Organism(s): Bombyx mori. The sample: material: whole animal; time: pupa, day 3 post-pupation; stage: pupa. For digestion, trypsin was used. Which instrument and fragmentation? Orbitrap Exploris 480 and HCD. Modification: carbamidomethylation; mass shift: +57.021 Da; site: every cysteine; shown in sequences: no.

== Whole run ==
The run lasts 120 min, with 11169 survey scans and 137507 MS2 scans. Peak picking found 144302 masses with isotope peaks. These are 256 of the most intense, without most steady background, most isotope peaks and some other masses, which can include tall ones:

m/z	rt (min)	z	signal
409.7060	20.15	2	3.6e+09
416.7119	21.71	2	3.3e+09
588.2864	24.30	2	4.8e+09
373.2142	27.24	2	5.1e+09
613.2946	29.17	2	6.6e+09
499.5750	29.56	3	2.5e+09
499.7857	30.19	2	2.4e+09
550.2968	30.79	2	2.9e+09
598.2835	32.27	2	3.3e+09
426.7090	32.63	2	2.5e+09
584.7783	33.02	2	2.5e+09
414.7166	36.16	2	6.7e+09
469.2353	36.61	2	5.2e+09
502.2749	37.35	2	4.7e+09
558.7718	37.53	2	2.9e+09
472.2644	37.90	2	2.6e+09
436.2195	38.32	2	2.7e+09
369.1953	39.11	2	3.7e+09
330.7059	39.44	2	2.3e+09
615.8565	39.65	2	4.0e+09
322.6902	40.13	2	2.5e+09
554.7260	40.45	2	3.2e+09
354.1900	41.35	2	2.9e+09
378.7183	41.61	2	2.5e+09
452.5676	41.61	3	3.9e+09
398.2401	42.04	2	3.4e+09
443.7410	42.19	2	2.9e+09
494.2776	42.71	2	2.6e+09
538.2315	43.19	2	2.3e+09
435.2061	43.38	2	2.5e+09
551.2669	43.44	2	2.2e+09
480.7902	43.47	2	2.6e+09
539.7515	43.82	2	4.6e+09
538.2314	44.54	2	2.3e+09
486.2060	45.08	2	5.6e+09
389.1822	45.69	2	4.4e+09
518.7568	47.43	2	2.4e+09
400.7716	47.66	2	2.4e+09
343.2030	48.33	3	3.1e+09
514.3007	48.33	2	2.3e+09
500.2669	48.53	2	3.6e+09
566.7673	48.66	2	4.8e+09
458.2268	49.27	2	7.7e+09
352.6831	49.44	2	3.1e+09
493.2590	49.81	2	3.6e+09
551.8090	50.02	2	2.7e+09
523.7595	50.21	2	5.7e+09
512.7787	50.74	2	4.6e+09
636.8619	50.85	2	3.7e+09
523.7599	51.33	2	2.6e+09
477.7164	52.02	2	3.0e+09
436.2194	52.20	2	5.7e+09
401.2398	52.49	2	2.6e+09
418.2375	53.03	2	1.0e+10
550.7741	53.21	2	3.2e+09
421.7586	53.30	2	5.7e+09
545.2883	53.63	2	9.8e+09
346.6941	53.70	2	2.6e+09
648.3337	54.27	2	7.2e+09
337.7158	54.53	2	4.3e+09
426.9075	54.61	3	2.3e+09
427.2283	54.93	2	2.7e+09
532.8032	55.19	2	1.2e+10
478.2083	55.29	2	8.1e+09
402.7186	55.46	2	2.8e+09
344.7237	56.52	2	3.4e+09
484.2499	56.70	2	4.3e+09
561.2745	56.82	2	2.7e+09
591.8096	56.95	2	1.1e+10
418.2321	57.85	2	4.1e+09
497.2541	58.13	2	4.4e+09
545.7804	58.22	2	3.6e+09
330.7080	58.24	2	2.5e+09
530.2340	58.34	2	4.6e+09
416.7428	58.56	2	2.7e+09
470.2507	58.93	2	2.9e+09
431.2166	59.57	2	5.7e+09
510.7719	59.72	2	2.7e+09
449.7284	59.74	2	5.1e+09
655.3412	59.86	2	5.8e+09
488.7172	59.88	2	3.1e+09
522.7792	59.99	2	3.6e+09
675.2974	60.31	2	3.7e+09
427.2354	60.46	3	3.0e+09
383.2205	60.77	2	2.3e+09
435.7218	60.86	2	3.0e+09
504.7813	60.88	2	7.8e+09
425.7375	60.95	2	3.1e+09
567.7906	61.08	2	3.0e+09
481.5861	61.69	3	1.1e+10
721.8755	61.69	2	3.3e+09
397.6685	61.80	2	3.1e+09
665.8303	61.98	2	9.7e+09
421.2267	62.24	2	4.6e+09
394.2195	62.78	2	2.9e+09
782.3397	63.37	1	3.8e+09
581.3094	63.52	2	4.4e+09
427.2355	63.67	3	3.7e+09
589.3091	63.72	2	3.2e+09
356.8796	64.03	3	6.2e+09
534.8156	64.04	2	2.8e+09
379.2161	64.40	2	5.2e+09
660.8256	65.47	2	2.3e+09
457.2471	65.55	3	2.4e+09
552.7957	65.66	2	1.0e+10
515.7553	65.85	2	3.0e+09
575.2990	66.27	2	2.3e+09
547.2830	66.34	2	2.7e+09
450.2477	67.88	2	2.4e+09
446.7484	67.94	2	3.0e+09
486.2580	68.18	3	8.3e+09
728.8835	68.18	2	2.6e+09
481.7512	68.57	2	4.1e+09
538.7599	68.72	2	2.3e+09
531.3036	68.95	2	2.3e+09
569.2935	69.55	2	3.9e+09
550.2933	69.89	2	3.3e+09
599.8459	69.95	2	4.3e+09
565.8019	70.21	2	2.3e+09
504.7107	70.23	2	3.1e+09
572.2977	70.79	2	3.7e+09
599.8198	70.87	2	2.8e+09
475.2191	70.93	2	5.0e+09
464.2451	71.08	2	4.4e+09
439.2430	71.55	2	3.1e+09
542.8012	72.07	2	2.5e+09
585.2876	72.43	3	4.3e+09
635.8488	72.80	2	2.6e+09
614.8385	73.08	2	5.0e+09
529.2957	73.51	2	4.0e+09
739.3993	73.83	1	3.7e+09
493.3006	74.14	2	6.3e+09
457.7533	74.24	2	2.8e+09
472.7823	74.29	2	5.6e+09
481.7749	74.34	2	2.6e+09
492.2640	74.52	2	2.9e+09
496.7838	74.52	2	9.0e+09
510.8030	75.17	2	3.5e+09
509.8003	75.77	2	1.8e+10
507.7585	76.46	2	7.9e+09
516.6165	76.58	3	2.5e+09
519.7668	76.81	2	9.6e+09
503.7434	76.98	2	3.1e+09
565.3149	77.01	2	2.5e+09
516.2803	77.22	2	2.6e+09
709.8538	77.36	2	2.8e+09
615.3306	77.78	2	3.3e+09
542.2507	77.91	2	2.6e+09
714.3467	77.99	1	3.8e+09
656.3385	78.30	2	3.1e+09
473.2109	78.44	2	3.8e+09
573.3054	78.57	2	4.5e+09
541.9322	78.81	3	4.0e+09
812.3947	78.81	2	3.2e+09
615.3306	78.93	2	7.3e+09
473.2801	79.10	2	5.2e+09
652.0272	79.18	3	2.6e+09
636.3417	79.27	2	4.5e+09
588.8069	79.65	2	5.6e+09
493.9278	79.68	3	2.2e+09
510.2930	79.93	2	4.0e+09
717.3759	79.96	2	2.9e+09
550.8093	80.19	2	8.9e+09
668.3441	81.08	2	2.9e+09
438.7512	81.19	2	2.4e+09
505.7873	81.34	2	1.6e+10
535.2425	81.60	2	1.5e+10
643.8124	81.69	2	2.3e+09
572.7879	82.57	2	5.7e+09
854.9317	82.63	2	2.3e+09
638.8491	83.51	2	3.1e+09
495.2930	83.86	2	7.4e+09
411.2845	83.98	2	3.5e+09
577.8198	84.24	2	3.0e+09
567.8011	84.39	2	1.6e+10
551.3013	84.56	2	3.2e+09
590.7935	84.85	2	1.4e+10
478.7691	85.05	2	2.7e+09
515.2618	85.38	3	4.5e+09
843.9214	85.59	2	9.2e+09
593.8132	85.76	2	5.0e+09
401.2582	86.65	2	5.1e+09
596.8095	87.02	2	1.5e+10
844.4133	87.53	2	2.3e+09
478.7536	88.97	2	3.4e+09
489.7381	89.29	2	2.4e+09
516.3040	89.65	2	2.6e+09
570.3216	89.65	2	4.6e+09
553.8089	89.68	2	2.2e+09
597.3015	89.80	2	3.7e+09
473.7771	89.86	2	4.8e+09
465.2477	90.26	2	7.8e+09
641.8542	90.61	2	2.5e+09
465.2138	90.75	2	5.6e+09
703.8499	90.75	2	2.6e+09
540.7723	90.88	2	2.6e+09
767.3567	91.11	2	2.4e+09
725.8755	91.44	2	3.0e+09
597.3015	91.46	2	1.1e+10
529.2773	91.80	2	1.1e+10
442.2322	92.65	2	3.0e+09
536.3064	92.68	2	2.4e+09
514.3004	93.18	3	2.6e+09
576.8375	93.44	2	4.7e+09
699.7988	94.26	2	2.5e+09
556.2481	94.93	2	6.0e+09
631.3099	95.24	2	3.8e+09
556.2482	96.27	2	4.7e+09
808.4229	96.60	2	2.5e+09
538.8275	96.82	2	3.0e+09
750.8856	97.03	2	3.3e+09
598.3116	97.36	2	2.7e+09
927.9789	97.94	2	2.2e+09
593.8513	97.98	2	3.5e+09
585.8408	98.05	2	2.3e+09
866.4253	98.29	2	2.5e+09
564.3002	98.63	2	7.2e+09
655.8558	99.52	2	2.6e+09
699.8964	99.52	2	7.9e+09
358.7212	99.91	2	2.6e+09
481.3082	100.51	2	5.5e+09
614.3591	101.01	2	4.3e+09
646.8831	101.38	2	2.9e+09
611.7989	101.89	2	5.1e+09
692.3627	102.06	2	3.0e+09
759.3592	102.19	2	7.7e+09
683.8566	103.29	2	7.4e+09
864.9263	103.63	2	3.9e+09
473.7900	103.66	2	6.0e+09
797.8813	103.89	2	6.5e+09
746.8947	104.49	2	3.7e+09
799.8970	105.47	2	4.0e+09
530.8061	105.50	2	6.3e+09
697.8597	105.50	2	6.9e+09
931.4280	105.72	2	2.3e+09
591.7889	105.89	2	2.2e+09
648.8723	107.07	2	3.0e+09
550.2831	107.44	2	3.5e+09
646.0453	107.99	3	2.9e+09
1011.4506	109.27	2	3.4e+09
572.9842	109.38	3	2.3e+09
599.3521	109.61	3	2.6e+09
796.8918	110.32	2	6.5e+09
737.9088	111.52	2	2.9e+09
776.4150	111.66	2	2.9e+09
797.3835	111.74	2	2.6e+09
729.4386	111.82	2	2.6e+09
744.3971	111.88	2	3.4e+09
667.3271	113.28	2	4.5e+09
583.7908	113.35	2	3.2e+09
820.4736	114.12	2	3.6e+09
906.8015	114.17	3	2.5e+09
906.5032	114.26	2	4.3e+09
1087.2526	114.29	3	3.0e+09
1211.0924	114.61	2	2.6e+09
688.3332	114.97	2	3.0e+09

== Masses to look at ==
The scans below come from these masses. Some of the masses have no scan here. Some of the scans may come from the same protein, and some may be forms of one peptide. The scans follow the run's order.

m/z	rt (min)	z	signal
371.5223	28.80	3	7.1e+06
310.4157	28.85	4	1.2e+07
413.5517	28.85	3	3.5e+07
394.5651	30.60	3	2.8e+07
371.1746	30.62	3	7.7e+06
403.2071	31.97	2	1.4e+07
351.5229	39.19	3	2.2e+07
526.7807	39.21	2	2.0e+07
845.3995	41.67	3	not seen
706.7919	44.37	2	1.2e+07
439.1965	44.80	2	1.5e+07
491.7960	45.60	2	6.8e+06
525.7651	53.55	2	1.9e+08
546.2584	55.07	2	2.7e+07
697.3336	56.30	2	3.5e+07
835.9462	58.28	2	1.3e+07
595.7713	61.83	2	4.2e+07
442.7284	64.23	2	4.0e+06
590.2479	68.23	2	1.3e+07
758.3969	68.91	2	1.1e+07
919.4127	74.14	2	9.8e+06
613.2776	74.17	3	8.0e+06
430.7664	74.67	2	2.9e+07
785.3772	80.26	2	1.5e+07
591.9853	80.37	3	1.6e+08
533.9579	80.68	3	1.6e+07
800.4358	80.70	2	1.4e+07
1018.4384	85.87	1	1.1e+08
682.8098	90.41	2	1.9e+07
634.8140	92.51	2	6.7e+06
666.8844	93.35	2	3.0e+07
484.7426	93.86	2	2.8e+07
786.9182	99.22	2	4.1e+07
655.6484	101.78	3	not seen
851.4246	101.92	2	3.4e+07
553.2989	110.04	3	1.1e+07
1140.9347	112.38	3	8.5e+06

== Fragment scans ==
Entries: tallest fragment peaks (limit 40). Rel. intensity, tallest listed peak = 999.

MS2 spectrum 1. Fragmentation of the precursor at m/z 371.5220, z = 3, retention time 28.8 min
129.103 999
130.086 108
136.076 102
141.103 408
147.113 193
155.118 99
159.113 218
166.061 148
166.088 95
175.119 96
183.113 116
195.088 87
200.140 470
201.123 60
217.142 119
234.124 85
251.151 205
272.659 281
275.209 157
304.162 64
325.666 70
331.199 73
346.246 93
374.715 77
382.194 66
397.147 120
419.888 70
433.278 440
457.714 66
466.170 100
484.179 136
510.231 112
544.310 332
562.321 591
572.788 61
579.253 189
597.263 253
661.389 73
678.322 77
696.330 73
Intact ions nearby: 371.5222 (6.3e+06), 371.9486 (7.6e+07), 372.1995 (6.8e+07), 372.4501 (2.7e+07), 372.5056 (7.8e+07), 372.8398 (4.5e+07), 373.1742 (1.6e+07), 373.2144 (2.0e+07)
Ion assignments:
- y1, 175.119
- y2, 304.162
- y7²⁺, 457.714
Peptide: VVHEACIER
Estimated confidence: probable
Lower-ranked matches: none
From: Methionine aminopeptidase (A0A8R2HPT5)
Another precursor seems to contribute: NIIHGSDSVESAKK [z=4] - y1 147.113, y2 275.209, y3 346.246, y4 433.278, y5 562.321, y6 661.389

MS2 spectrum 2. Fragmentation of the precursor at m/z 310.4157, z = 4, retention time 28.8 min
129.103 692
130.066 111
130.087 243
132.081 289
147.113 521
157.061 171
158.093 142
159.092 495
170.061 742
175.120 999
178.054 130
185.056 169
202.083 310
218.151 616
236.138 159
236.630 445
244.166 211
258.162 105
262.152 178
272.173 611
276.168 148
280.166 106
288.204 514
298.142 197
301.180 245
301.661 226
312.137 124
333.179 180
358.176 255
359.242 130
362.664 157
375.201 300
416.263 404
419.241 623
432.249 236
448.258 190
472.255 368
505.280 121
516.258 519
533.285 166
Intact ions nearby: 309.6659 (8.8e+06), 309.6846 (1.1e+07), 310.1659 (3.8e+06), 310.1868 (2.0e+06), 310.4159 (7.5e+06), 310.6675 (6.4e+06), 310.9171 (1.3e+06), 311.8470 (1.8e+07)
Ion assignments:
- y1, 175.120
- y2, 288.204
- y3, 359.242
- y4, 416.263
- b5²⁺, 312.137
- b6²⁺, 362.664
- y1-NH3, 158.093
Peptide: FNHSHTVGALR
Estimated confidence: confident
Lower-ranked matches: none
From: NSFL1 cofactor p47 (A0A8R2M8Q0)

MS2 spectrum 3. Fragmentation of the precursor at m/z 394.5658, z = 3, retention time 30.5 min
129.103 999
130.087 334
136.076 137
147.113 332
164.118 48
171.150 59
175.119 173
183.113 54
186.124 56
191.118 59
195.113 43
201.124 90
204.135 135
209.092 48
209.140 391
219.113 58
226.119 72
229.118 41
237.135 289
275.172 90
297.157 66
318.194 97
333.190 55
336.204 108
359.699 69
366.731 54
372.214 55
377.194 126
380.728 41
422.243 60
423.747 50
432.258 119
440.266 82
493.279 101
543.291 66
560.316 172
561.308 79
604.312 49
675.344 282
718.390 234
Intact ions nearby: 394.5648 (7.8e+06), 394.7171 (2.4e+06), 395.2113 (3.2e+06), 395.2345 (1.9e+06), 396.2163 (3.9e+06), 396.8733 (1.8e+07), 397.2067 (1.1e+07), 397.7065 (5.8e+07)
Ion assignments:
- y1, 147.113
- y2, 204.135
- y3, 275.172
- y4, 422.243
- y5, 493.279
- y7, 718.390
- y7²⁺, 359.699
- y8²⁺, 423.747
- b2, 237.135
- b3, 336.204
- b7²⁺, 380.728
- y1-H2O, 129.103
- y1-NH3, 130.087
- y2-H2O, 186.124
- y6-NH3, 604.312
- b3-H2O, 318.194
- b7-NH3²⁺, 372.214
- a2, 209.140
- internal AF-CO, 191.118
- internal AF, 219.113
- internal PQ, 226.119
- internal PQA, 297.157
Peptide: HVVKPQAFAGK
Estimated confidence: confident
Lower-ranked matches: none
From: NSFL1 cofactor p47 (A0A8R2M8Q0)

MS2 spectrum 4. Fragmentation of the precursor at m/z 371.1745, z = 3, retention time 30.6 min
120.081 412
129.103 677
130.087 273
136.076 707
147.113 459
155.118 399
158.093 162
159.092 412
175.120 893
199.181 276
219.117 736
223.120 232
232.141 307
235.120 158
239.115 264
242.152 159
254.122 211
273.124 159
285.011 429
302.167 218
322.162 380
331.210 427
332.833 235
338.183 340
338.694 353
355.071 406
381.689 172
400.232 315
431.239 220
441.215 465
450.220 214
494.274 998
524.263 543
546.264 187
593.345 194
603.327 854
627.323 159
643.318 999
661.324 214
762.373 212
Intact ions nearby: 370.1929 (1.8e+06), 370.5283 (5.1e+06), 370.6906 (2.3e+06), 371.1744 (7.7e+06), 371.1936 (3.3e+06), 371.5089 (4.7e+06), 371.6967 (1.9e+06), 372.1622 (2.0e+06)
Ion assignments:
- y1, 175.120
- y2, 338.183
- y3, 524.263
- y4, 661.324
- y5, 762.373
- y5²⁺, 381.689
- y6²⁺, 450.220
- y7³⁺, 332.833
- y1-NH3, 158.093
- y3-NH3²⁺, 254.122
- y6-H2O²⁺, 441.215
- Y immonium, 136.076
- W immonium, 159.092
Peptide: DPHTHWYR
Estimated confidence: confident
Lower-ranked matches: none
From: Nuclear cap-binding protein subunit 1 (A0A8R1WIY8)

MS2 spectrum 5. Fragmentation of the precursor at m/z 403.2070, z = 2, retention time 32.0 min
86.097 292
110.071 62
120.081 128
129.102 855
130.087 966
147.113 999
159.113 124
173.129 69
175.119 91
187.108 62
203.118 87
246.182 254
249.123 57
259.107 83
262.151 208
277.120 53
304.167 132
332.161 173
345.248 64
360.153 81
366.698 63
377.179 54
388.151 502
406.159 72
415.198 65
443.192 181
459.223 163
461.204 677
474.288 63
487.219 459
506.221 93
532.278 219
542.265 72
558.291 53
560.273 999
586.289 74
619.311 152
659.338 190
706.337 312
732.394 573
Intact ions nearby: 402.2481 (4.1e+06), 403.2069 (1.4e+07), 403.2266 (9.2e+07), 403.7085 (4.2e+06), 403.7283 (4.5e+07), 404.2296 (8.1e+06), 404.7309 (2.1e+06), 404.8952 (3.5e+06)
Ion assignments:
- y1, 175.119
- y2, 262.151
- y3, 377.179
- y4, 506.221
- y5, 619.311
- y6, 706.337
- b2, 187.108
- y3-NH3, 360.153
- a2, 159.113
- L/I immonium, 86.097
Peptide: VSLEDSR
Estimated confidence: probable
Lower-ranked matches: none
From: NSFL1 cofactor p47 (A0A8R2M8Q0)

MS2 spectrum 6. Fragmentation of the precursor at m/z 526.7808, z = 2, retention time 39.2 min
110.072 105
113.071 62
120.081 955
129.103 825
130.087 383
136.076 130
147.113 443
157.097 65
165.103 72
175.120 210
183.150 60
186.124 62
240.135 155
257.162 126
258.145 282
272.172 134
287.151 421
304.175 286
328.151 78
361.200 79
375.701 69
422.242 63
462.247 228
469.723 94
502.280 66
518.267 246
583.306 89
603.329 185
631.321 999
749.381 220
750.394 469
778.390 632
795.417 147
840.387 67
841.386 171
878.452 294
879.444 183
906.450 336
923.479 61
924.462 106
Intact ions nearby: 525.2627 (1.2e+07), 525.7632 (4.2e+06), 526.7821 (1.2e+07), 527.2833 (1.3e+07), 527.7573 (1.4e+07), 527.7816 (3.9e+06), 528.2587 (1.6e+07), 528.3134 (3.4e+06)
Ion assignments:
- y1, 147.113
- y3, 422.242
- y6, 749.381
- b2, 304.175
- b4, 502.280
- b5, 631.321
- b6, 778.390
- b7, 906.450
- y1-H2O, 129.103
- y1-NH3, 130.087
- y2-H2O, 257.162
- y2-NH3, 258.145
- b2-NH3, 287.151
- a5, 603.329
- a6, 750.394
- a7, 878.452
- precursor-NH3²⁺, 518.267
- internal PTE, 328.151
- F immonium, 120.081
Peptide: FRPTEFQK
Estimated confidence: confident
Lower-ranked matches: none
From: Uncharacterized protein (A0A8R1WGD7)

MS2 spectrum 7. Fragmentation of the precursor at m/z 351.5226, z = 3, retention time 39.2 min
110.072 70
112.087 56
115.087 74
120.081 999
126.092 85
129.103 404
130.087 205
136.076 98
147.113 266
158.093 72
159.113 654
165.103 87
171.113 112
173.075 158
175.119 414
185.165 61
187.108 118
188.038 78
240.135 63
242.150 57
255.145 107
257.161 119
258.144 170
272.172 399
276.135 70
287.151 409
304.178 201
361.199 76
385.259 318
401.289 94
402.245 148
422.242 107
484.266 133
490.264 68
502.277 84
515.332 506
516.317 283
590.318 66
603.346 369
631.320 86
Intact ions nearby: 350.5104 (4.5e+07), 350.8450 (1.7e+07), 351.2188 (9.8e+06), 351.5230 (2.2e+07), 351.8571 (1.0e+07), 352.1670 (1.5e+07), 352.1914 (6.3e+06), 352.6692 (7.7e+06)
Same neutral mass as scan 6, at another charge and at about the same time. The peaks in common include scan 6's b2, b4, b5, y1 and y3.
Ion assignments:
- y1, 147.113
- y3, 422.242
- b2, 304.178
- b4, 502.277
- b5, 631.320
- y1-H2O, 129.103
- y1-NH3, 130.087
- y2-H2O, 257.161
- y2-NH3, 258.144
- b2-NH3, 287.151
- b4-H2O, 484.266
- R-NH3 immonium, 112.087
- F immonium, 120.081
Peptide: FRPTEFQK
Estimated confidence: probable
Lower-ranked matches: none
From: Uncharacterized protein (A0A8R1WGD7)

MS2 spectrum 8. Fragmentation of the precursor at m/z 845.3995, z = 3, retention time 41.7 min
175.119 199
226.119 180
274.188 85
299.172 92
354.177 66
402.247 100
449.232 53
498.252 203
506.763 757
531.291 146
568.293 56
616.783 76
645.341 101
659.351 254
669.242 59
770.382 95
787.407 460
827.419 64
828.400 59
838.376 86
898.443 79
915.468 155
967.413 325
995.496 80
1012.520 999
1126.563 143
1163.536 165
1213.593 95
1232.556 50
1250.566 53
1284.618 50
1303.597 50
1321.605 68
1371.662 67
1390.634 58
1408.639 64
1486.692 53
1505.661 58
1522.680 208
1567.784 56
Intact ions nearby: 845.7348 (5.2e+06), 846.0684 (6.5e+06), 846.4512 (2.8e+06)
Ion assignments:
- y1, 175.119
- y2, 274.188
- y3, 402.247
- y4, 531.291
- y5, 659.351
- y6, 787.407
- y7, 915.468
- y8, 1012.520
- y8²⁺, 506.763
- y9, 1126.563
- y10, 1213.593
- y12, 1371.662
- y14, 1567.784
- b3, 299.172
- b8, 838.376
- b9, 967.413
- b11, 1163.536
- b12, 1250.566
- b13, 1321.605
- b14, 1408.639
- b15, 1522.680
- y6-NH3, 770.382
- y7-NH3, 898.443
- y7-H2O²⁺, 449.232
- y8-NH3, 995.496
- y8-NH3²⁺, 498.252
- b12-H2O, 1232.556
- b12-H2O²⁺, 616.783
- b13-H2O, 1303.597
- b14-H2O, 1390.634
- b15-NH3, 1505.661
- internal PQ, 226.119
- internal PQQ, 354.177
Peptide: LGQTADDHEPVSASNPQQQEQVR
Estimated confidence: confident
Lower-ranked matches: none
From: NSFL1 cofactor p47 (A0A8R2M8Q0)

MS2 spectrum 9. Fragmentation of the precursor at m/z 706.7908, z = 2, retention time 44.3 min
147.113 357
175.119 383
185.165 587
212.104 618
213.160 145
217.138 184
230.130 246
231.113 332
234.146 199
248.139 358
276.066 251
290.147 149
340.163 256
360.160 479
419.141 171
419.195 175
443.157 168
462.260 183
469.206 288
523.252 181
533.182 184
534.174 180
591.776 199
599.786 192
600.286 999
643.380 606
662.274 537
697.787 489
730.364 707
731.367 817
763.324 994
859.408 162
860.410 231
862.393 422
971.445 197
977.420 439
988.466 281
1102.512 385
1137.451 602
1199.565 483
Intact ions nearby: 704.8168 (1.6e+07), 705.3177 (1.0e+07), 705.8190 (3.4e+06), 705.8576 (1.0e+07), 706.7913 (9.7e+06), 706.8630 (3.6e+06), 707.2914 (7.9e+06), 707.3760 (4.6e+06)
Ion assignments:
- y1, 175.119
- y2, 290.147
- y6, 662.274
- y7, 763.324
- y8, 862.393
- y9, 977.420
- y10, 1137.451
- b3-NH3, 419.141
- b4-H2O, 533.182
- a2, 248.139
- precursor-H2O²⁺, 697.787
Peptide: QFCDVTGADEDR
Estimated confidence: confident
Lower-ranked matches: none
From: NSFL1 cofactor p47 (A0A8R2M8Q0)

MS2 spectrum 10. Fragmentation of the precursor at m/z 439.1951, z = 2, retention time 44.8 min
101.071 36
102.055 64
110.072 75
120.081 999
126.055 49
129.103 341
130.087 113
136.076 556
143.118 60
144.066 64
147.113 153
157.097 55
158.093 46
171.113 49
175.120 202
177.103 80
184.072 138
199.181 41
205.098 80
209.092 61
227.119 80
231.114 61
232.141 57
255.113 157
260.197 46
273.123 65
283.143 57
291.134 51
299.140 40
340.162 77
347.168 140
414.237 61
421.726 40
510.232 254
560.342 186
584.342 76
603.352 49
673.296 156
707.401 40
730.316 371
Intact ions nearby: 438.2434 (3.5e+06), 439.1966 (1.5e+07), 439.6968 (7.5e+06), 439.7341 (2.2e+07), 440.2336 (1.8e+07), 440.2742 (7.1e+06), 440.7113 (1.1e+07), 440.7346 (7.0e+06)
Ion assignments:
- y1, 175.120
- y3, 347.168
- y4, 510.232
- y5, 673.296
- y6, 730.316
- b2, 205.098
- y1-NH3, 158.093
- y2-NH3, 273.123
- a2, 177.103
- F immonium, 120.081
- Y immonium, 136.076
Peptide: FGYYGDR
Estimated confidence: confident
Lower-ranked matches: none
From: EGF-like domain-containing protein (A0A8R2M2V4)

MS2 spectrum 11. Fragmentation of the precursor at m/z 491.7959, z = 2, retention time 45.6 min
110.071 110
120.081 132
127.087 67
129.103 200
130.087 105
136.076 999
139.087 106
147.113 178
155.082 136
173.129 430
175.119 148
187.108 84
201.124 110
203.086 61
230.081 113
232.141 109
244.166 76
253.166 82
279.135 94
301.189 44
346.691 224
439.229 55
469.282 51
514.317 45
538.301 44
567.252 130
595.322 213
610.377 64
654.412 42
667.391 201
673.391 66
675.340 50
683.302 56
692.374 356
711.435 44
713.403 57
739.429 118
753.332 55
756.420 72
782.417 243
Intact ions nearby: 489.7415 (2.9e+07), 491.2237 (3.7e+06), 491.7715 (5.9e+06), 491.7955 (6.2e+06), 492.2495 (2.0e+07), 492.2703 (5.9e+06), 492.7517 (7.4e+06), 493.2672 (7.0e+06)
Ion assignments:
- y1, 147.113
- y2, 244.166
- y3, 301.189
- y5, 469.282
- y7, 713.403
- b4, 514.317
- b7, 739.429
- y1-H2O, 129.103
- y1-NH3, 130.087
- b2-NH3, 253.166
- a7, 711.435
- F immonium, 120.081
Peptide: LRPFPAGPK
Estimated confidence: confident
Lower-ranked matches: none
From: Methionine aminopeptidase (A0A8R2HPT5)

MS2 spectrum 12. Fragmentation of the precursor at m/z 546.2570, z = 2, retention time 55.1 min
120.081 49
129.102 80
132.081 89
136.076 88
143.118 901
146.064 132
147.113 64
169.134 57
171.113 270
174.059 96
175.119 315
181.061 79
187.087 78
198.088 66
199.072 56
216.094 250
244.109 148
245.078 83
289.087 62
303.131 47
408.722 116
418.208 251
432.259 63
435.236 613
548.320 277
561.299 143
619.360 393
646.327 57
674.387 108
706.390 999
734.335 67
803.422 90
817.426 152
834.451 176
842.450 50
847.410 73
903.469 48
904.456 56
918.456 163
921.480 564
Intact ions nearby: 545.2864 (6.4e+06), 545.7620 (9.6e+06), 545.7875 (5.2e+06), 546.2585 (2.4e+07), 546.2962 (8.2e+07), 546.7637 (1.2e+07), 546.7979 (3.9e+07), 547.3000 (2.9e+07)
Ion assignments:
- y1, 175.119
- y3, 432.259
- y4, 561.299
- y5, 674.387
- y6, 803.422
- y7, 918.456
- b1, 174.059
- b2, 289.087
- a1, 146.064
Peptide: (+42.01)-MDEIEKER
Estimated confidence: confident
Lower-ranked matches: none
From: Mitochondrial carrier homolog (mtch, Q9U8L9)
Another precursor seems to contribute: GISQSALPYR [z=2] - b2 171.113, y3 435.236, y4 548.320, y5 619.360, y6 706.390, y7 834.451, y8 921.480

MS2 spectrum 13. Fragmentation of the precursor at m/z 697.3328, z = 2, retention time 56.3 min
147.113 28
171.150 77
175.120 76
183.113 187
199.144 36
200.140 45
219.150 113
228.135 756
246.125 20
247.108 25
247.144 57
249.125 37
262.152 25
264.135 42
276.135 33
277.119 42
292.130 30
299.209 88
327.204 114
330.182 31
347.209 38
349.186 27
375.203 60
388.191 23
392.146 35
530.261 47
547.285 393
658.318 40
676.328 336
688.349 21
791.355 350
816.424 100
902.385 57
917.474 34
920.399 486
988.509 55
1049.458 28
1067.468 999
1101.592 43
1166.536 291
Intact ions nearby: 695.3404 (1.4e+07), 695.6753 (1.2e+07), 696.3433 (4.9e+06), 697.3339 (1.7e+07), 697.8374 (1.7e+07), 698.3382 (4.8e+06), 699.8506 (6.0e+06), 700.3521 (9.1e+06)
Ion assignments:
- y1, 175.120
- y2, 262.152
- y3, 349.186
- y5, 547.285
- y6, 676.328
- y7, 791.355
- y8, 920.399
- y9, 1067.468
- y10, 1166.536
- b3, 228.135
- b4, 327.204
- y5-NH3, 530.261
- y6-H2O, 658.318
- y8-H2O, 902.385
- y9-H2O, 1049.458
- a3, 200.140
- a4, 299.209
- internal VV-CO, 171.150
- internal VV, 199.144
- internal VF-CO, 219.150
- internal VF, 247.144
- internal FE-CO, 249.125
- internal FE, 277.119
- internal FED, 392.146
Peptide: GAVVFEDEPTSSR
Estimated confidence: confident
Lower-ranked matches: none
From: NSFL1 cofactor p47 (A0A8R2M8Q0)

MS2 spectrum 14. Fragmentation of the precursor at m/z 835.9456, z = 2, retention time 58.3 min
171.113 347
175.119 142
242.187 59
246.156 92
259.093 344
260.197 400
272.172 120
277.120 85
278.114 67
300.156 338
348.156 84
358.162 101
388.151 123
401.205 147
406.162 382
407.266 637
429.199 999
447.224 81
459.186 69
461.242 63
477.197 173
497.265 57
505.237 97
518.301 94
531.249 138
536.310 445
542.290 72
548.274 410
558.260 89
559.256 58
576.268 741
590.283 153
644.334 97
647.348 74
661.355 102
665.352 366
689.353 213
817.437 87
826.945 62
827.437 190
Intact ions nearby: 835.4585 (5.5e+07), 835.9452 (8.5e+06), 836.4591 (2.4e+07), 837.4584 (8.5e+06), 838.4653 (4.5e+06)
Ion assignments: no ion series assigned
Peptide: unknown

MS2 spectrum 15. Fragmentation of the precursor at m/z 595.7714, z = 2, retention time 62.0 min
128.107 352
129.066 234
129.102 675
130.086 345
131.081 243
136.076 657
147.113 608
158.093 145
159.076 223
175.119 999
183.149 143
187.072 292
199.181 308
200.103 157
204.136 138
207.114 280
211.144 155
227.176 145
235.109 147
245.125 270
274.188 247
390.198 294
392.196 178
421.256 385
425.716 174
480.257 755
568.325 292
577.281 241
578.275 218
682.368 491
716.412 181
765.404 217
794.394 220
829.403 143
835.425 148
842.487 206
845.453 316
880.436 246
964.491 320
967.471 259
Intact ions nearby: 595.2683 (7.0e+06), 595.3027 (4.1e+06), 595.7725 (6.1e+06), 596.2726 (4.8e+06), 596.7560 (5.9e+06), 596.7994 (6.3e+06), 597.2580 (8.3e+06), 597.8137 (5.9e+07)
Ion assignments: no ion series assigned
Peptide: no peptide assigned

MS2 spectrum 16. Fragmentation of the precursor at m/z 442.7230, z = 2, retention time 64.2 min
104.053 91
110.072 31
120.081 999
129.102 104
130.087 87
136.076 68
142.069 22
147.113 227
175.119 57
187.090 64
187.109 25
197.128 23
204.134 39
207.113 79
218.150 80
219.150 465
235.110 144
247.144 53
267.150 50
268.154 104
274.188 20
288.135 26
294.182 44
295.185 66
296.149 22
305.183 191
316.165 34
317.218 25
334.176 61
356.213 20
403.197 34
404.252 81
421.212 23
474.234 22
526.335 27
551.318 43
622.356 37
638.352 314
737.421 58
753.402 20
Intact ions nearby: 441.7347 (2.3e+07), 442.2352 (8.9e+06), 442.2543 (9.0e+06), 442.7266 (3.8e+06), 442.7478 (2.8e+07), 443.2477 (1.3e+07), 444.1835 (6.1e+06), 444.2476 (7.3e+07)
Ion assignments:
- y1, 147.113
- y2, 204.134
- y3, 317.218
- y5, 551.318
- y6, 622.356
- y7, 753.402
- y1-H2O, 129.102
- y1-NH3, 130.087
- y2-NH3, 187.109
- M immonium, 104.053
- F immonium, 120.081
Peptide: MMASFIGK
Estimated confidence: confident
Lower-ranked matches: none
From: Mitochondrial carrier homolog (mtch, Q9U8L9)
Another precursor seems to contribute: FVSFVSAK [z=2] - y2 218.150, b2 247.144, y3 305.183, b3 334.176, y4 404.252, y6 638.352, y7 737.421

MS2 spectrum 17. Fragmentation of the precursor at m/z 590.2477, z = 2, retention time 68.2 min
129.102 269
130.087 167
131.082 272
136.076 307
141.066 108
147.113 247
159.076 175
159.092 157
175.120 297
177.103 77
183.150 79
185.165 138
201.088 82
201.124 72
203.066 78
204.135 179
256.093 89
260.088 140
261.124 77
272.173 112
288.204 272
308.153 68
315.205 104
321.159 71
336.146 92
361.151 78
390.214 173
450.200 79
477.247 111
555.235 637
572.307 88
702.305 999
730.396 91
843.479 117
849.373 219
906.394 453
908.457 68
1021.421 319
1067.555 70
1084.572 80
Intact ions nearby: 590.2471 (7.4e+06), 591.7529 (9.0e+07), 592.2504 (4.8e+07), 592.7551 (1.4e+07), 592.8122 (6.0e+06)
Ion assignments:
- y1, 175.120
- y4, 555.235
- y5, 702.305
- y6, 849.373
- y7, 906.394
- y8, 1021.421
- b2, 159.076
- y2-NH3, 321.159
- b2-H2O, 141.066
- b3-H2O, 256.093
- a2, 131.082
- internal SD, 203.066
- internal SDG, 260.088
- Y immonium, 136.076
Peptide: ASDGFFGCYR
Estimated confidence: confident
Lower-ranked matches: none
From: Mitochondrial carrier homolog (mtch, Q9U8L9)

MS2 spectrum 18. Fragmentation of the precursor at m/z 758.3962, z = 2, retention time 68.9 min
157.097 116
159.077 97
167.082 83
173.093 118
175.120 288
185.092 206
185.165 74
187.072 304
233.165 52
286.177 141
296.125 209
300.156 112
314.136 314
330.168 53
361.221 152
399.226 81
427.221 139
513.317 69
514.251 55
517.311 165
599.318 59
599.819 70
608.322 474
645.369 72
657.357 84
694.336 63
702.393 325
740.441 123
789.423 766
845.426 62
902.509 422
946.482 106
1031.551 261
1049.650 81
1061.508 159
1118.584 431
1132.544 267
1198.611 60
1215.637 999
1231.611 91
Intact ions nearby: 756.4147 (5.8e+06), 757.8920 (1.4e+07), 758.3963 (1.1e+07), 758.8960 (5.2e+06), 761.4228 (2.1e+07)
Ion assignments:
- y1, 175.120
- y3, 361.221
- y5, 517.311
- y6, 645.369
- y7, 702.393
- y8, 789.423
- y9, 902.509
- y10, 1031.551
- y11, 1118.584
- y12, 1215.637
- y12²⁺, 608.322
- b2, 187.072
- b3, 300.156
- y12-NH3, 1198.611
- y12-H2O²⁺, 599.318
- a2, 159.077
- internal GV, 157.097
- internal PS-H2O, 167.082
- internal PS, 185.092
- internal VSV, 286.177
- internal PSE-H2O, 296.125
- internal PSE, 314.136
- internal SEL, 330.168
- internal EIPS, 427.221
- internal PSELS, 514.251
- y12-H2O²⁺ 13C, 599.819
Peptide: GEIPSELSGQGVSVR as its M+1 isotope
Estimated confidence: confident
Lower-ranked matches: none
From: NSFL1 cofactor p47 (A0A8R2M8Q0)

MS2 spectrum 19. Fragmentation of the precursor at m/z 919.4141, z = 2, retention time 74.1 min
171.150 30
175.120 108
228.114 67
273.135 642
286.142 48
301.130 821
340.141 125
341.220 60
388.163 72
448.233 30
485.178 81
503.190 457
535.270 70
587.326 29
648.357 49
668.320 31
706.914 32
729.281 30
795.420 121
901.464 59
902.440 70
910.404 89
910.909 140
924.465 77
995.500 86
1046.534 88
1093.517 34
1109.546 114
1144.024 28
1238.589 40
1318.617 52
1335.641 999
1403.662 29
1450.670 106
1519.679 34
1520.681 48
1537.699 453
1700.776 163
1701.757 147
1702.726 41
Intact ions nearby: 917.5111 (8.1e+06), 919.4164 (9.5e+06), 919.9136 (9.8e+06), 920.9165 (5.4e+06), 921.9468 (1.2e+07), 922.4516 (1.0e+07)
Ion assignments:
- y1, 175.120
- y3, 448.233
- y4, 535.270
- y5, 648.357
- y6, 795.420
- y7, 924.465
- y8, 995.500
- y9, 1109.546
- y10, 1238.589
- y11, 1335.641
- y11²⁺, 668.320
- y12, 1450.670
- y13, 1537.699
- y14, 1700.776
- b2, 301.130
- b3, 388.163
- b4, 503.190
- b6, 729.281
- y11-NH3, 1318.617
- y13-H2O, 1519.679
- y13-NH3, 1520.681
- b4-H2O, 485.178
- a2, 273.135
- precursor-H2O²⁺, 910.404
- precursor-NH3²⁺, 910.909
Peptide: HYSDPENAEFLSCIR
Estimated confidence: confident
Lower-ranked matches: none
From: NSFL1 cofactor p47 (A0A8R2M8Q0)

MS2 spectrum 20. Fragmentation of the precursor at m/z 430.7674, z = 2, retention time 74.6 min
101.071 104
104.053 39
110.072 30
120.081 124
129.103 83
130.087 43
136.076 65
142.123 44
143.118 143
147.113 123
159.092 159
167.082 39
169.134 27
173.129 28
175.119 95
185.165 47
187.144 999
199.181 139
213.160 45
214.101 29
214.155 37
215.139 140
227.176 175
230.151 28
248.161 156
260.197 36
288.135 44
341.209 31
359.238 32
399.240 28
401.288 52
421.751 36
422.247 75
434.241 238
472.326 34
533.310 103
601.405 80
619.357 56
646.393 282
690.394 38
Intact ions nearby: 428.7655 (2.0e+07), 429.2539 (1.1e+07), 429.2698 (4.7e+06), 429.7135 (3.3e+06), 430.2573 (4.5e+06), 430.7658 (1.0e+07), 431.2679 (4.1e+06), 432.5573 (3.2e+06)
Ion assignments:
- y1, 147.113
- y2, 248.161
- y3, 434.241
- y4, 533.310
- y5, 646.393
- b2, 215.139
- y1-H2O, 129.103
- y1-NH3, 130.087
- y2-H2O, 230.151
- a2, 187.144
- internal LV-CO, 185.165
- internal IL-CO, 199.181
- internal LV, 213.160
- internal IL, 227.176
- internal WT, 288.135
- internal LVW, 399.240
- W immonium, 159.092
Peptide: TILVWTK
Estimated confidence: probable
Lower-ranked matches: none
From: Uncharacterized protein (A0A8R1WGD7)

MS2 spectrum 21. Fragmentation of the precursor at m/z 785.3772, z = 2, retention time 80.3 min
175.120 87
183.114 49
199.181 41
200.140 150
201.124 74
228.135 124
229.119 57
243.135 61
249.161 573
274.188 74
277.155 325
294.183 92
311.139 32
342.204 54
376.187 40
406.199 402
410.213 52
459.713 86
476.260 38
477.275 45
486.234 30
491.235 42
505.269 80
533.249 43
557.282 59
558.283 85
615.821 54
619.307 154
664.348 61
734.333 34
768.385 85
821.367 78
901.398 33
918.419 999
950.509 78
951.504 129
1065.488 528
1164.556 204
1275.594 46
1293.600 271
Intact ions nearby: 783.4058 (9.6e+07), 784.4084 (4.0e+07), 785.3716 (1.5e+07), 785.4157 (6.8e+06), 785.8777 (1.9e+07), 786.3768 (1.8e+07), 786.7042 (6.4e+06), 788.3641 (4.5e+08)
Ion assignments:
- y1, 175.120
- y2, 274.188
- y5, 619.307
- y6, 734.333
- y7, 821.367
- y8, 918.419
- y8²⁺, 459.713
- y9, 1065.488
- y9²⁺, 533.249
- y10, 1164.556
- y11, 1293.600
- b2, 277.155
- b3, 406.199
- b4, 505.269
- y8-NH3, 901.398
- y11-H2O, 1275.594
- a2, 249.161
- a4, 477.275
- internal EV-CO, 201.124
- internal EV, 229.119
- internal IE, 243.135
- internal IEV, 342.204
- internal EVF, 376.187
Peptide: YIEVFPSDSEEVR
Estimated confidence: confident
Lower-ranked matches: none
From: RRM domain-containing protein (A0A8R2LUW9)

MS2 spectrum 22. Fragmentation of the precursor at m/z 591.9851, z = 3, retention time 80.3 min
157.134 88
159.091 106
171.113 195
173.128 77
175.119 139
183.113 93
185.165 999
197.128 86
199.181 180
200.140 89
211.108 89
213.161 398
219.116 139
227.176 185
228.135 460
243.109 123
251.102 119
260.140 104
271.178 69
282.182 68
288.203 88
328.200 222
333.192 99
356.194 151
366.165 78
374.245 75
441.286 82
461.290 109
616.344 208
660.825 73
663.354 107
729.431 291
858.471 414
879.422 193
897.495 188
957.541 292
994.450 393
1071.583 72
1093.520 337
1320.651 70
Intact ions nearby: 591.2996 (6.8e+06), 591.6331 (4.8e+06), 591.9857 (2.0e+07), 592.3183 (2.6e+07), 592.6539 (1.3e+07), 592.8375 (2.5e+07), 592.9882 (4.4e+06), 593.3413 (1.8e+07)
Ion assignments: no ion series assigned
Peptide: unknown

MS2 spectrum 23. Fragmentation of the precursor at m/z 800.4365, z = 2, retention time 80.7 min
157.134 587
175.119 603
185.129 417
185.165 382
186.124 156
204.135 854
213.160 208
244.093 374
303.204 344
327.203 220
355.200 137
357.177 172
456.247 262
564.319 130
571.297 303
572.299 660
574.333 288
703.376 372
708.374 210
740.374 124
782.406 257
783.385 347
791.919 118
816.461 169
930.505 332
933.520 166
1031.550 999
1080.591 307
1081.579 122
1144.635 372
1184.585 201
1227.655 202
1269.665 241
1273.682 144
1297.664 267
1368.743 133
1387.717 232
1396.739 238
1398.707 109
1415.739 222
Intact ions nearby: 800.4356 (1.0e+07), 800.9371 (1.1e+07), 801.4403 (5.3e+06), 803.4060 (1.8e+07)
Ion assignments:
- y1, 175.119
- y5, 574.333
- y6, 703.376
- y7, 816.461
- y8, 930.505
- y9, 1031.550
- y10, 1144.635
- y11, 1273.682
- y12, 1387.717
- b2, 213.160
- b3, 327.203
- b4, 456.247
- a2, 185.165
- internal NEI, 357.177
Peptide: LVNEITNIEGTQLR
Estimated confidence: confident
Lower-ranked matches: none
From: protein-histidine N-methyltransferase (A0A8R1WL30)

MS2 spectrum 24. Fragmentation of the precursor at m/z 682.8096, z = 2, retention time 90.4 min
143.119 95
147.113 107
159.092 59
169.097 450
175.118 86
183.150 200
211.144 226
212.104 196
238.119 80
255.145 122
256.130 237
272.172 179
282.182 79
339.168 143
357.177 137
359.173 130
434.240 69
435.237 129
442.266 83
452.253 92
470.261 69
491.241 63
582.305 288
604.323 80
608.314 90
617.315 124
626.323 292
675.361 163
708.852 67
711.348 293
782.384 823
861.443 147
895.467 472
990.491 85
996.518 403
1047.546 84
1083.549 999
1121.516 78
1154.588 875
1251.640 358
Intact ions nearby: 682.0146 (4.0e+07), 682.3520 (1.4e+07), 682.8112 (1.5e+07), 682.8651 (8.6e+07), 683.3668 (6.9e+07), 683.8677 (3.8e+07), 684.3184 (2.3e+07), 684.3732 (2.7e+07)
Ion assignments:
- y1, 175.118
- y4, 491.241
- y5, 604.323
- y6, 675.361
- y7, 861.443
- y8, 990.491
- y9, 1121.516
- W immonium, 159.092
Peptide: QDMEWALNAMR
Estimated confidence: probable
Lower-ranked matches: none
From: RRM domain-containing protein (A0A8R2LUW9)

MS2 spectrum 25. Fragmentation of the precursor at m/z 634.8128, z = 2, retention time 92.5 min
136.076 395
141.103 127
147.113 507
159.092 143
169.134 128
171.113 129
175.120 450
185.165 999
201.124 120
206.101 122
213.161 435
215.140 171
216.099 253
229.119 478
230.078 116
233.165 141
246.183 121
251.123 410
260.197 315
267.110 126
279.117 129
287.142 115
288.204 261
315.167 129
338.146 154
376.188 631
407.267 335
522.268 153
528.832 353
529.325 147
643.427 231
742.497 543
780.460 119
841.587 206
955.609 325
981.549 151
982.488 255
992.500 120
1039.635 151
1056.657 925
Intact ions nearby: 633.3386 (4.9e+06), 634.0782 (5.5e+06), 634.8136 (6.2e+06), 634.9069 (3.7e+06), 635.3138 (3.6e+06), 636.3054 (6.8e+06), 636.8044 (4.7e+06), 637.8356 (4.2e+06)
Ion assignments:
- y1, 147.113
- y2, 246.183
- y10, 982.488
- b2, 287.142
- Y immonium, 136.076
Peptide: (+42.01)-MLGSGDSGYIVK
Estimated confidence: probable
Lower-ranked matches: none
From: RRM domain-containing protein (A0A8R2LUW9)

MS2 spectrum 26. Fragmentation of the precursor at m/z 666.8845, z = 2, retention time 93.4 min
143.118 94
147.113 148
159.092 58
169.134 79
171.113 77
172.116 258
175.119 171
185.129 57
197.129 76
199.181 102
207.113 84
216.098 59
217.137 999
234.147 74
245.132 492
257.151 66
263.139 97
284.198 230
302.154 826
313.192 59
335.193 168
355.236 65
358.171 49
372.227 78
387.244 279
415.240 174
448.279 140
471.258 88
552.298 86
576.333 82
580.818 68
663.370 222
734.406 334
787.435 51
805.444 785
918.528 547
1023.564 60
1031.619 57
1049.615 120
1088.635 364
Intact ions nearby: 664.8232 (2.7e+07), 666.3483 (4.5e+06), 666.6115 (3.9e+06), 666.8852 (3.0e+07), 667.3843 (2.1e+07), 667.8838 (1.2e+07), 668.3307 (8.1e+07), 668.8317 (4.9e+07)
Ion assignments:
- y1, 147.113
- y2, 234.147
- y3, 335.193
- y4, 448.279
- y5, 576.333
- y6, 663.370
- y7, 734.406
- y8, 805.444
- y9, 918.528
- y10, 1031.619
- y11, 1088.635
- b2, 245.132
- b3, 302.154
- b4, 415.240
- y8-H2O, 787.435
- a2, 217.137
- a4, 387.244
- internal LG-CO, 143.118
- internal LG, 171.113
- internal IA, 185.129
- internal SQ, 216.098
- internal LGL, 284.198
- internal GLIA, 355.236
- internal AASQ, 358.171
Peptide: MLGLIAASQLTSK
Estimated confidence: confident
Lower-ranked matches: none
From: Mitochondrial carrier homolog (mtch, Q9U8L9)

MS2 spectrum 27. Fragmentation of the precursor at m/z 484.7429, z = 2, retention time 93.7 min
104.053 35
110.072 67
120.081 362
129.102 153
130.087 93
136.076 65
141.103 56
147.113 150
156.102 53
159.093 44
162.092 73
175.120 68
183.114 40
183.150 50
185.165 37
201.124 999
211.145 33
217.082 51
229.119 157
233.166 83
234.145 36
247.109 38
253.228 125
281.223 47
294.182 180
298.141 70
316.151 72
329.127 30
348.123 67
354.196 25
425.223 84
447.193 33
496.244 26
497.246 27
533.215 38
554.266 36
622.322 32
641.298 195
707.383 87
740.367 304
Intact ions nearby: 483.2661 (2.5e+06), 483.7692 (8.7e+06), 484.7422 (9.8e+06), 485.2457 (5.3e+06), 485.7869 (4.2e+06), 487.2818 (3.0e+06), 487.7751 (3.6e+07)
Ion assignments:
- y1, 147.113
- y2, 294.182
- y3, 425.223
- y4, 554.266
- y5, 641.298
- y6, 740.367
- b2, 229.119
- y1-H2O, 129.102
- y1-NH3, 130.087
- a2, 201.124
- internal SE, 217.082
- internal VSE-H2O, 298.141
- internal VSE, 316.151
- internal SEM, 348.123
- internal VSEM, 447.193
- M immonium, 104.053
- F immonium, 120.081
Peptide: DIVSEMFK
Estimated confidence: confident
Lower-ranked matches: none
From: NSFL1 cofactor p47 (A0A8R2M8Q0)

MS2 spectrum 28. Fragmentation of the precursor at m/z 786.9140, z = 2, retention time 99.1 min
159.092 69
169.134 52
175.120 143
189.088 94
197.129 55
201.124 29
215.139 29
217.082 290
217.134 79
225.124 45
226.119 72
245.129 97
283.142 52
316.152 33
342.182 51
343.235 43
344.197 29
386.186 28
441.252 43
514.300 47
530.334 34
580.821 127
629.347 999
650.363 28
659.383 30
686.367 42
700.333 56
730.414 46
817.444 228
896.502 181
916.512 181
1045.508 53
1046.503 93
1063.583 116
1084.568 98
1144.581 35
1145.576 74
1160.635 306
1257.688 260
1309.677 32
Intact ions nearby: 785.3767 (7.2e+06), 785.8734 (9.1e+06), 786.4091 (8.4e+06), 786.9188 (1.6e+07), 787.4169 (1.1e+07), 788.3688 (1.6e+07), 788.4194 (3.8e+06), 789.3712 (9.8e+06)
Ion assignments:
- y1, 175.120
- y4, 530.334
- y6, 730.414
- y7, 817.444
- y8, 916.512
- y9, 1063.583
- y10, 1160.635
- y10²⁺, 580.821
- y11, 1257.688
- y11²⁺, 629.347
- b2, 217.082
- b3, 316.152
- a2, 189.088
- internal VP-CO, 169.134
- internal VP, 197.129
- internal PF-CO, 217.134
- internal PF, 245.129
- internal PPF, 342.182
- internal PFV, 344.197
- internal VPPF, 441.252
Peptide: SEVPPFVSAEIIER
Estimated confidence: probable
Lower-ranked matches: none
From: Uncharacterized protein (A0A8R1WGD7)

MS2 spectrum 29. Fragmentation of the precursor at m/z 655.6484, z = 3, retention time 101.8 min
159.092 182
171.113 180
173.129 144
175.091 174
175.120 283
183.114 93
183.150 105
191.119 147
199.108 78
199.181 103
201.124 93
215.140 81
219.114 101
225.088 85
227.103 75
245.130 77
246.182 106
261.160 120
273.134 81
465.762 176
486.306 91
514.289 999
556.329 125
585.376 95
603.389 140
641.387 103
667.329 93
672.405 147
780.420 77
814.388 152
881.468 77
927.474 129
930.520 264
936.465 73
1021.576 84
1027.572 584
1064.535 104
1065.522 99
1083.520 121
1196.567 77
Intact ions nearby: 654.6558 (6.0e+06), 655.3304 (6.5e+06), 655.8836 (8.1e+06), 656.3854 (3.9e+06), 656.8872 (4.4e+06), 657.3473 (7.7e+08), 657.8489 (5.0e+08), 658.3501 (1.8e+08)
Ion assignments:
- y1, 175.120
- y6, 814.388
- y7, 927.474
- y8, 1064.535
- b2, 219.114
- a2, 191.119
- W immonium, 159.092
Peptide: FANWFAYHLSNFQYR as its M+1 isotope
Estimated confidence: probable
Lower-ranked matches: none
From: Nuclear cap-binding protein subunit 1 (A0A8R1WIY8)

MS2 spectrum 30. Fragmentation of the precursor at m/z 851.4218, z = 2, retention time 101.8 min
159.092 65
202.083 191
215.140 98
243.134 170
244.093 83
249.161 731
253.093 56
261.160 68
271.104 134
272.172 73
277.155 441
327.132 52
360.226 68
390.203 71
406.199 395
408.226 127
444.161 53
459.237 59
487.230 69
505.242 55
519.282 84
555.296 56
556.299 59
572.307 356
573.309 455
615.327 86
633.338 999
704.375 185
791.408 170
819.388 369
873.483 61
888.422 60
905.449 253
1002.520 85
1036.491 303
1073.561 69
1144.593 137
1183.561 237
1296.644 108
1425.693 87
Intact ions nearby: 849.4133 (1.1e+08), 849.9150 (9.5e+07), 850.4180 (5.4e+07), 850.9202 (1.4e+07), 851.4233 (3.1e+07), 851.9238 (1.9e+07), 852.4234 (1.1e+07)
Ion assignments:
- y4, 408.226
- y7, 633.338
- y8, 704.375
- y9, 791.408
- y10, 905.449
- y11, 1036.491
- y12, 1183.561
- y13, 1296.644
- y14, 1425.693
- b2, 277.155
- b3, 406.199
- b4, 519.282
- y10-NH3, 888.422
- a2, 249.161
- internal NS, 202.083
- internal IE-CO, 215.140
- internal IE, 243.134
- internal LF, 261.160
- internal ELF, 390.203
- internal PGAGGF, 487.230
Peptide: YIELFMNSAPGAGGFK
Estimated confidence: confident
Lower-ranked matches: none
From: RRM domain-containing protein (A0A8R2LUW9)

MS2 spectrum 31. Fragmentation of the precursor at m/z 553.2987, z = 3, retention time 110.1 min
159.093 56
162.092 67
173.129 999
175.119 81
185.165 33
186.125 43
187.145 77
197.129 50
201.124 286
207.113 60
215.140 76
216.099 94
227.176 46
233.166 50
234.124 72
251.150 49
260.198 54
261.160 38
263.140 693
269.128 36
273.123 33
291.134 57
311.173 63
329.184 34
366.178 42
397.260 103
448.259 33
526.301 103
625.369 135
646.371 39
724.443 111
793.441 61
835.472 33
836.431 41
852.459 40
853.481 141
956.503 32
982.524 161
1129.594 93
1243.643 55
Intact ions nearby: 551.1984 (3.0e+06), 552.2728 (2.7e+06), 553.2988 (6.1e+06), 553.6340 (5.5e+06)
Ion assignments:
- y2, 260.198
- y3, 397.260
- y4, 526.301
- y5, 625.369
- y6, 724.443
- y7, 853.481
- y8, 982.524
- y9, 1129.594
- y10, 1243.643
- b2, 201.124
- y7-H2O, 835.472
- a2, 173.129
- internal LT-CO, 187.145
- internal LT-H2O, 197.129
- internal LT, 215.140
- internal TN, 216.099
- internal HL, 251.150
- internal LTN-H2O, 311.173
- internal LTN, 329.184
- internal VEH, 366.178
Peptide: TVLTNFEEVVEHLK
Estimated confidence: confident
Lower-ranked matches: none
From: GST C-terminal domain-containing protein (101738463, A0A8R2AVF5)

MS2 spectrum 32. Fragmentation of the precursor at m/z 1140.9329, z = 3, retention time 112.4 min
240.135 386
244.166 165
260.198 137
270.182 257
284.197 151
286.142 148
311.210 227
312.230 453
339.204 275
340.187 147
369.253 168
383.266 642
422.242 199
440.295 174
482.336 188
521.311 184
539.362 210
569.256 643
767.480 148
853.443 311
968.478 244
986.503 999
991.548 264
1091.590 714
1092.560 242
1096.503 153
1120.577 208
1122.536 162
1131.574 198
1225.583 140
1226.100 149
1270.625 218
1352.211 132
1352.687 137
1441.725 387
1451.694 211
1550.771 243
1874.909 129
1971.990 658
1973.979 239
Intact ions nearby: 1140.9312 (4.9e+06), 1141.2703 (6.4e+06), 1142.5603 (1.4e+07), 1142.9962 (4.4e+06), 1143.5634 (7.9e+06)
Ion assignments:
- y2, 260.198
- y8, 991.548
- y9, 1120.577
- y12, 1451.694
- y13, 1550.771
- y17, 1971.990
- y17²⁺, 986.503
- y22²⁺, 1270.625
- b3, 312.230
- b4, 383.266
- b5, 482.336
- b6, 539.362
- b8, 767.480
- internal VAV, 270.182
- internal IVA, 284.197
- internal GID, 286.142
- internal LPE, 340.187
- internal PPNI, 422.242
- internal PPNIV, 521.311
- internal PEIND, 569.256
Peptide: VIVAVGIDLPEINDPPNIVTDDEPKVEDYIK as its M+1 isotope
Estimated confidence: probable
Lower-ranked matches: none
From: Mitochondrial carrier homolog (mtch, Q9U8L9)

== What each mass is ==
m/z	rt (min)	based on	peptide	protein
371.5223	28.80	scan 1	VVHEACIER	Methionine aminopeptidase (A0A8R2HPT5)
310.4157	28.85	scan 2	FNHSHTVGALR	NSFL1 cofactor p47 (A0A8R2M8Q0)
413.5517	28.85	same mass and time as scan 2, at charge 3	FNHSHTVGALR	NSFL1 cofactor p47 (A0A8R2M8Q0)
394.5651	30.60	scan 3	HVVKPQAFAGK	NSFL1 cofactor p47 (A0A8R2M8Q0)
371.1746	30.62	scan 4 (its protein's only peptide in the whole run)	DPHTHWYR	Nuclear cap-binding protein subunit 1 (A0A8R1WIY8) (rests on one peptide)
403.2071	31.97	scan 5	VSLEDSR	NSFL1 cofactor p47 (A0A8R2M8Q0)
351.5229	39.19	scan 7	FRPTEFQK	Uncharacterized protein (A0A8R1WGD7)
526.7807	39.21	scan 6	FRPTEFQK	Uncharacterized protein (A0A8R1WGD7)
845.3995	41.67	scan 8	LGQTADDHEPVSASNPQQQEQVR	NSFL1 cofactor p47 (A0A8R2M8Q0)
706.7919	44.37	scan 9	QFCDVTGADEDR	NSFL1 cofactor p47 (A0A8R2M8Q0)
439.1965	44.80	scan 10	FGYYGDR	EGF-like domain-containing protein (A0A8R2M2V4)
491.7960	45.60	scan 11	LRPFPAGPK	Methionine aminopeptidase (A0A8R2HPT5)
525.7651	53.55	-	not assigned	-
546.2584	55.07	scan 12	(+42.01)-MDEIEKER	mtch
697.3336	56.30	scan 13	GAVVFEDEPTSSR	NSFL1 cofactor p47 (A0A8R2M8Q0)
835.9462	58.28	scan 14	not assigned	-
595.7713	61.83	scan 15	not assigned	-
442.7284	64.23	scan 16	MMASFIGK	mtch
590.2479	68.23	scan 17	ASDGFFGCYR	mtch
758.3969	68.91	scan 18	GEIPSELSGQGVSVR as its M+1 isotope	NSFL1 cofactor p47 (A0A8R2M8Q0)
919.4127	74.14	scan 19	HYSDPENAEFLSCIR	NSFL1 cofactor p47 (A0A8R2M8Q0)
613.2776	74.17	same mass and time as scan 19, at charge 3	HYSDPENAEFLSCIR	NSFL1 cofactor p47 (A0A8R2M8Q0)
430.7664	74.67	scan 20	TILVWTK	Uncharacterized protein (A0A8R1WGD7)
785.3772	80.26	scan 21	YIEVFPSDSEEVR	RRM domain-containing protein (A0A8R2LUW9)
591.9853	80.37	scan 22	not assigned	-
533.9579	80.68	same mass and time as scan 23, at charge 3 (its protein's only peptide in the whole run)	LVNEITNIEGTQLR	protein-histidine N-methyltransferase (A0A8R1WL30) (rests on one peptide)
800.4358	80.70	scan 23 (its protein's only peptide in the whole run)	LVNEITNIEGTQLR	protein-histidine N-methyltransferase (A0A8R1WL30) (rests on one peptide)
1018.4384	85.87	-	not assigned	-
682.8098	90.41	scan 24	QDMEWALNAMR	RRM domain-containing protein (A0A8R2LUW9)
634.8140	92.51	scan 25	(+42.01)-MLGSGDSGYIVK	RRM domain-containing protein (A0A8R2LUW9)
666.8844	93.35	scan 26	MLGLIAASQLTSK	mtch
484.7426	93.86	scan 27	DIVSEMFK	NSFL1 cofactor p47 (A0A8R2M8Q0)
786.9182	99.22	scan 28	SEVPPFVSAEIIER	Uncharacterized protein (A0A8R1WGD7)
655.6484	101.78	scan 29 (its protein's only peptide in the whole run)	FANWFAYHLSNFQYR as its M+1 isotope	Nuclear cap-binding protein subunit 1 (A0A8R1WIY8) (rests on one peptide)
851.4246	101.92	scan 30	YIELFMNSAPGAGGFK	RRM domain-containing protein (A0A8R2LUW9)
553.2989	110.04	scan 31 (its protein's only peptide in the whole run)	TVLTNFEEVVEHLK	GST C-terminal domain-containing protein (A0A8R2AVF5) (rests on one peptide)
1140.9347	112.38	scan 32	VIVAVGIDLPEINDPPNIVTDDEPKVEDYIK as its M+1 isotope	mtch

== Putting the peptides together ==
- Scans 1 and 11: 2 peptides of Methionine aminopeptidase (A0A8R2HPT5). These scans cover residues 132-140 and 213-221 of its 438 residues.
- Scans 2, 3, 5, 8, 9, 13, 18, 19 and 27: 9 peptides of NSFL1 cofactor p47 (A0A8R2M8Q0). These scans cover residues 11-22, 135-142, 148-160, 175-197, 217-231, 233-254, 261-271 and 347-357 of its 405 residues.
- Scans 4 and 29: 2 peptides of Nuclear cap-binding protein subunit 1 (A0A8R1WIY8). These scans cover residues 415-429 and 741-748 of its 797 residues.
- Scans 6, 7, 20 and 28: 3 peptides of Uncharacterized protein (A0A8R1WGD7). These scans cover residues 39-53 and 59-72 of its 132 residues.
- Scans 12, 16, 17, 26 and 32: 5 peptides of Mitochondrial carrier homolog (mtch, Q9U8L9). These scans cover residues 1-8, 67-76, 82-125 and 151-158 of its 295 residues.
- Scans 21, 24, 25 and 30: 4 peptides of RRM domain-containing protein (A0A8R2LUW9). These scans cover residues 1-12, 89-99, 185-197 and 326-341 of its 350 residues.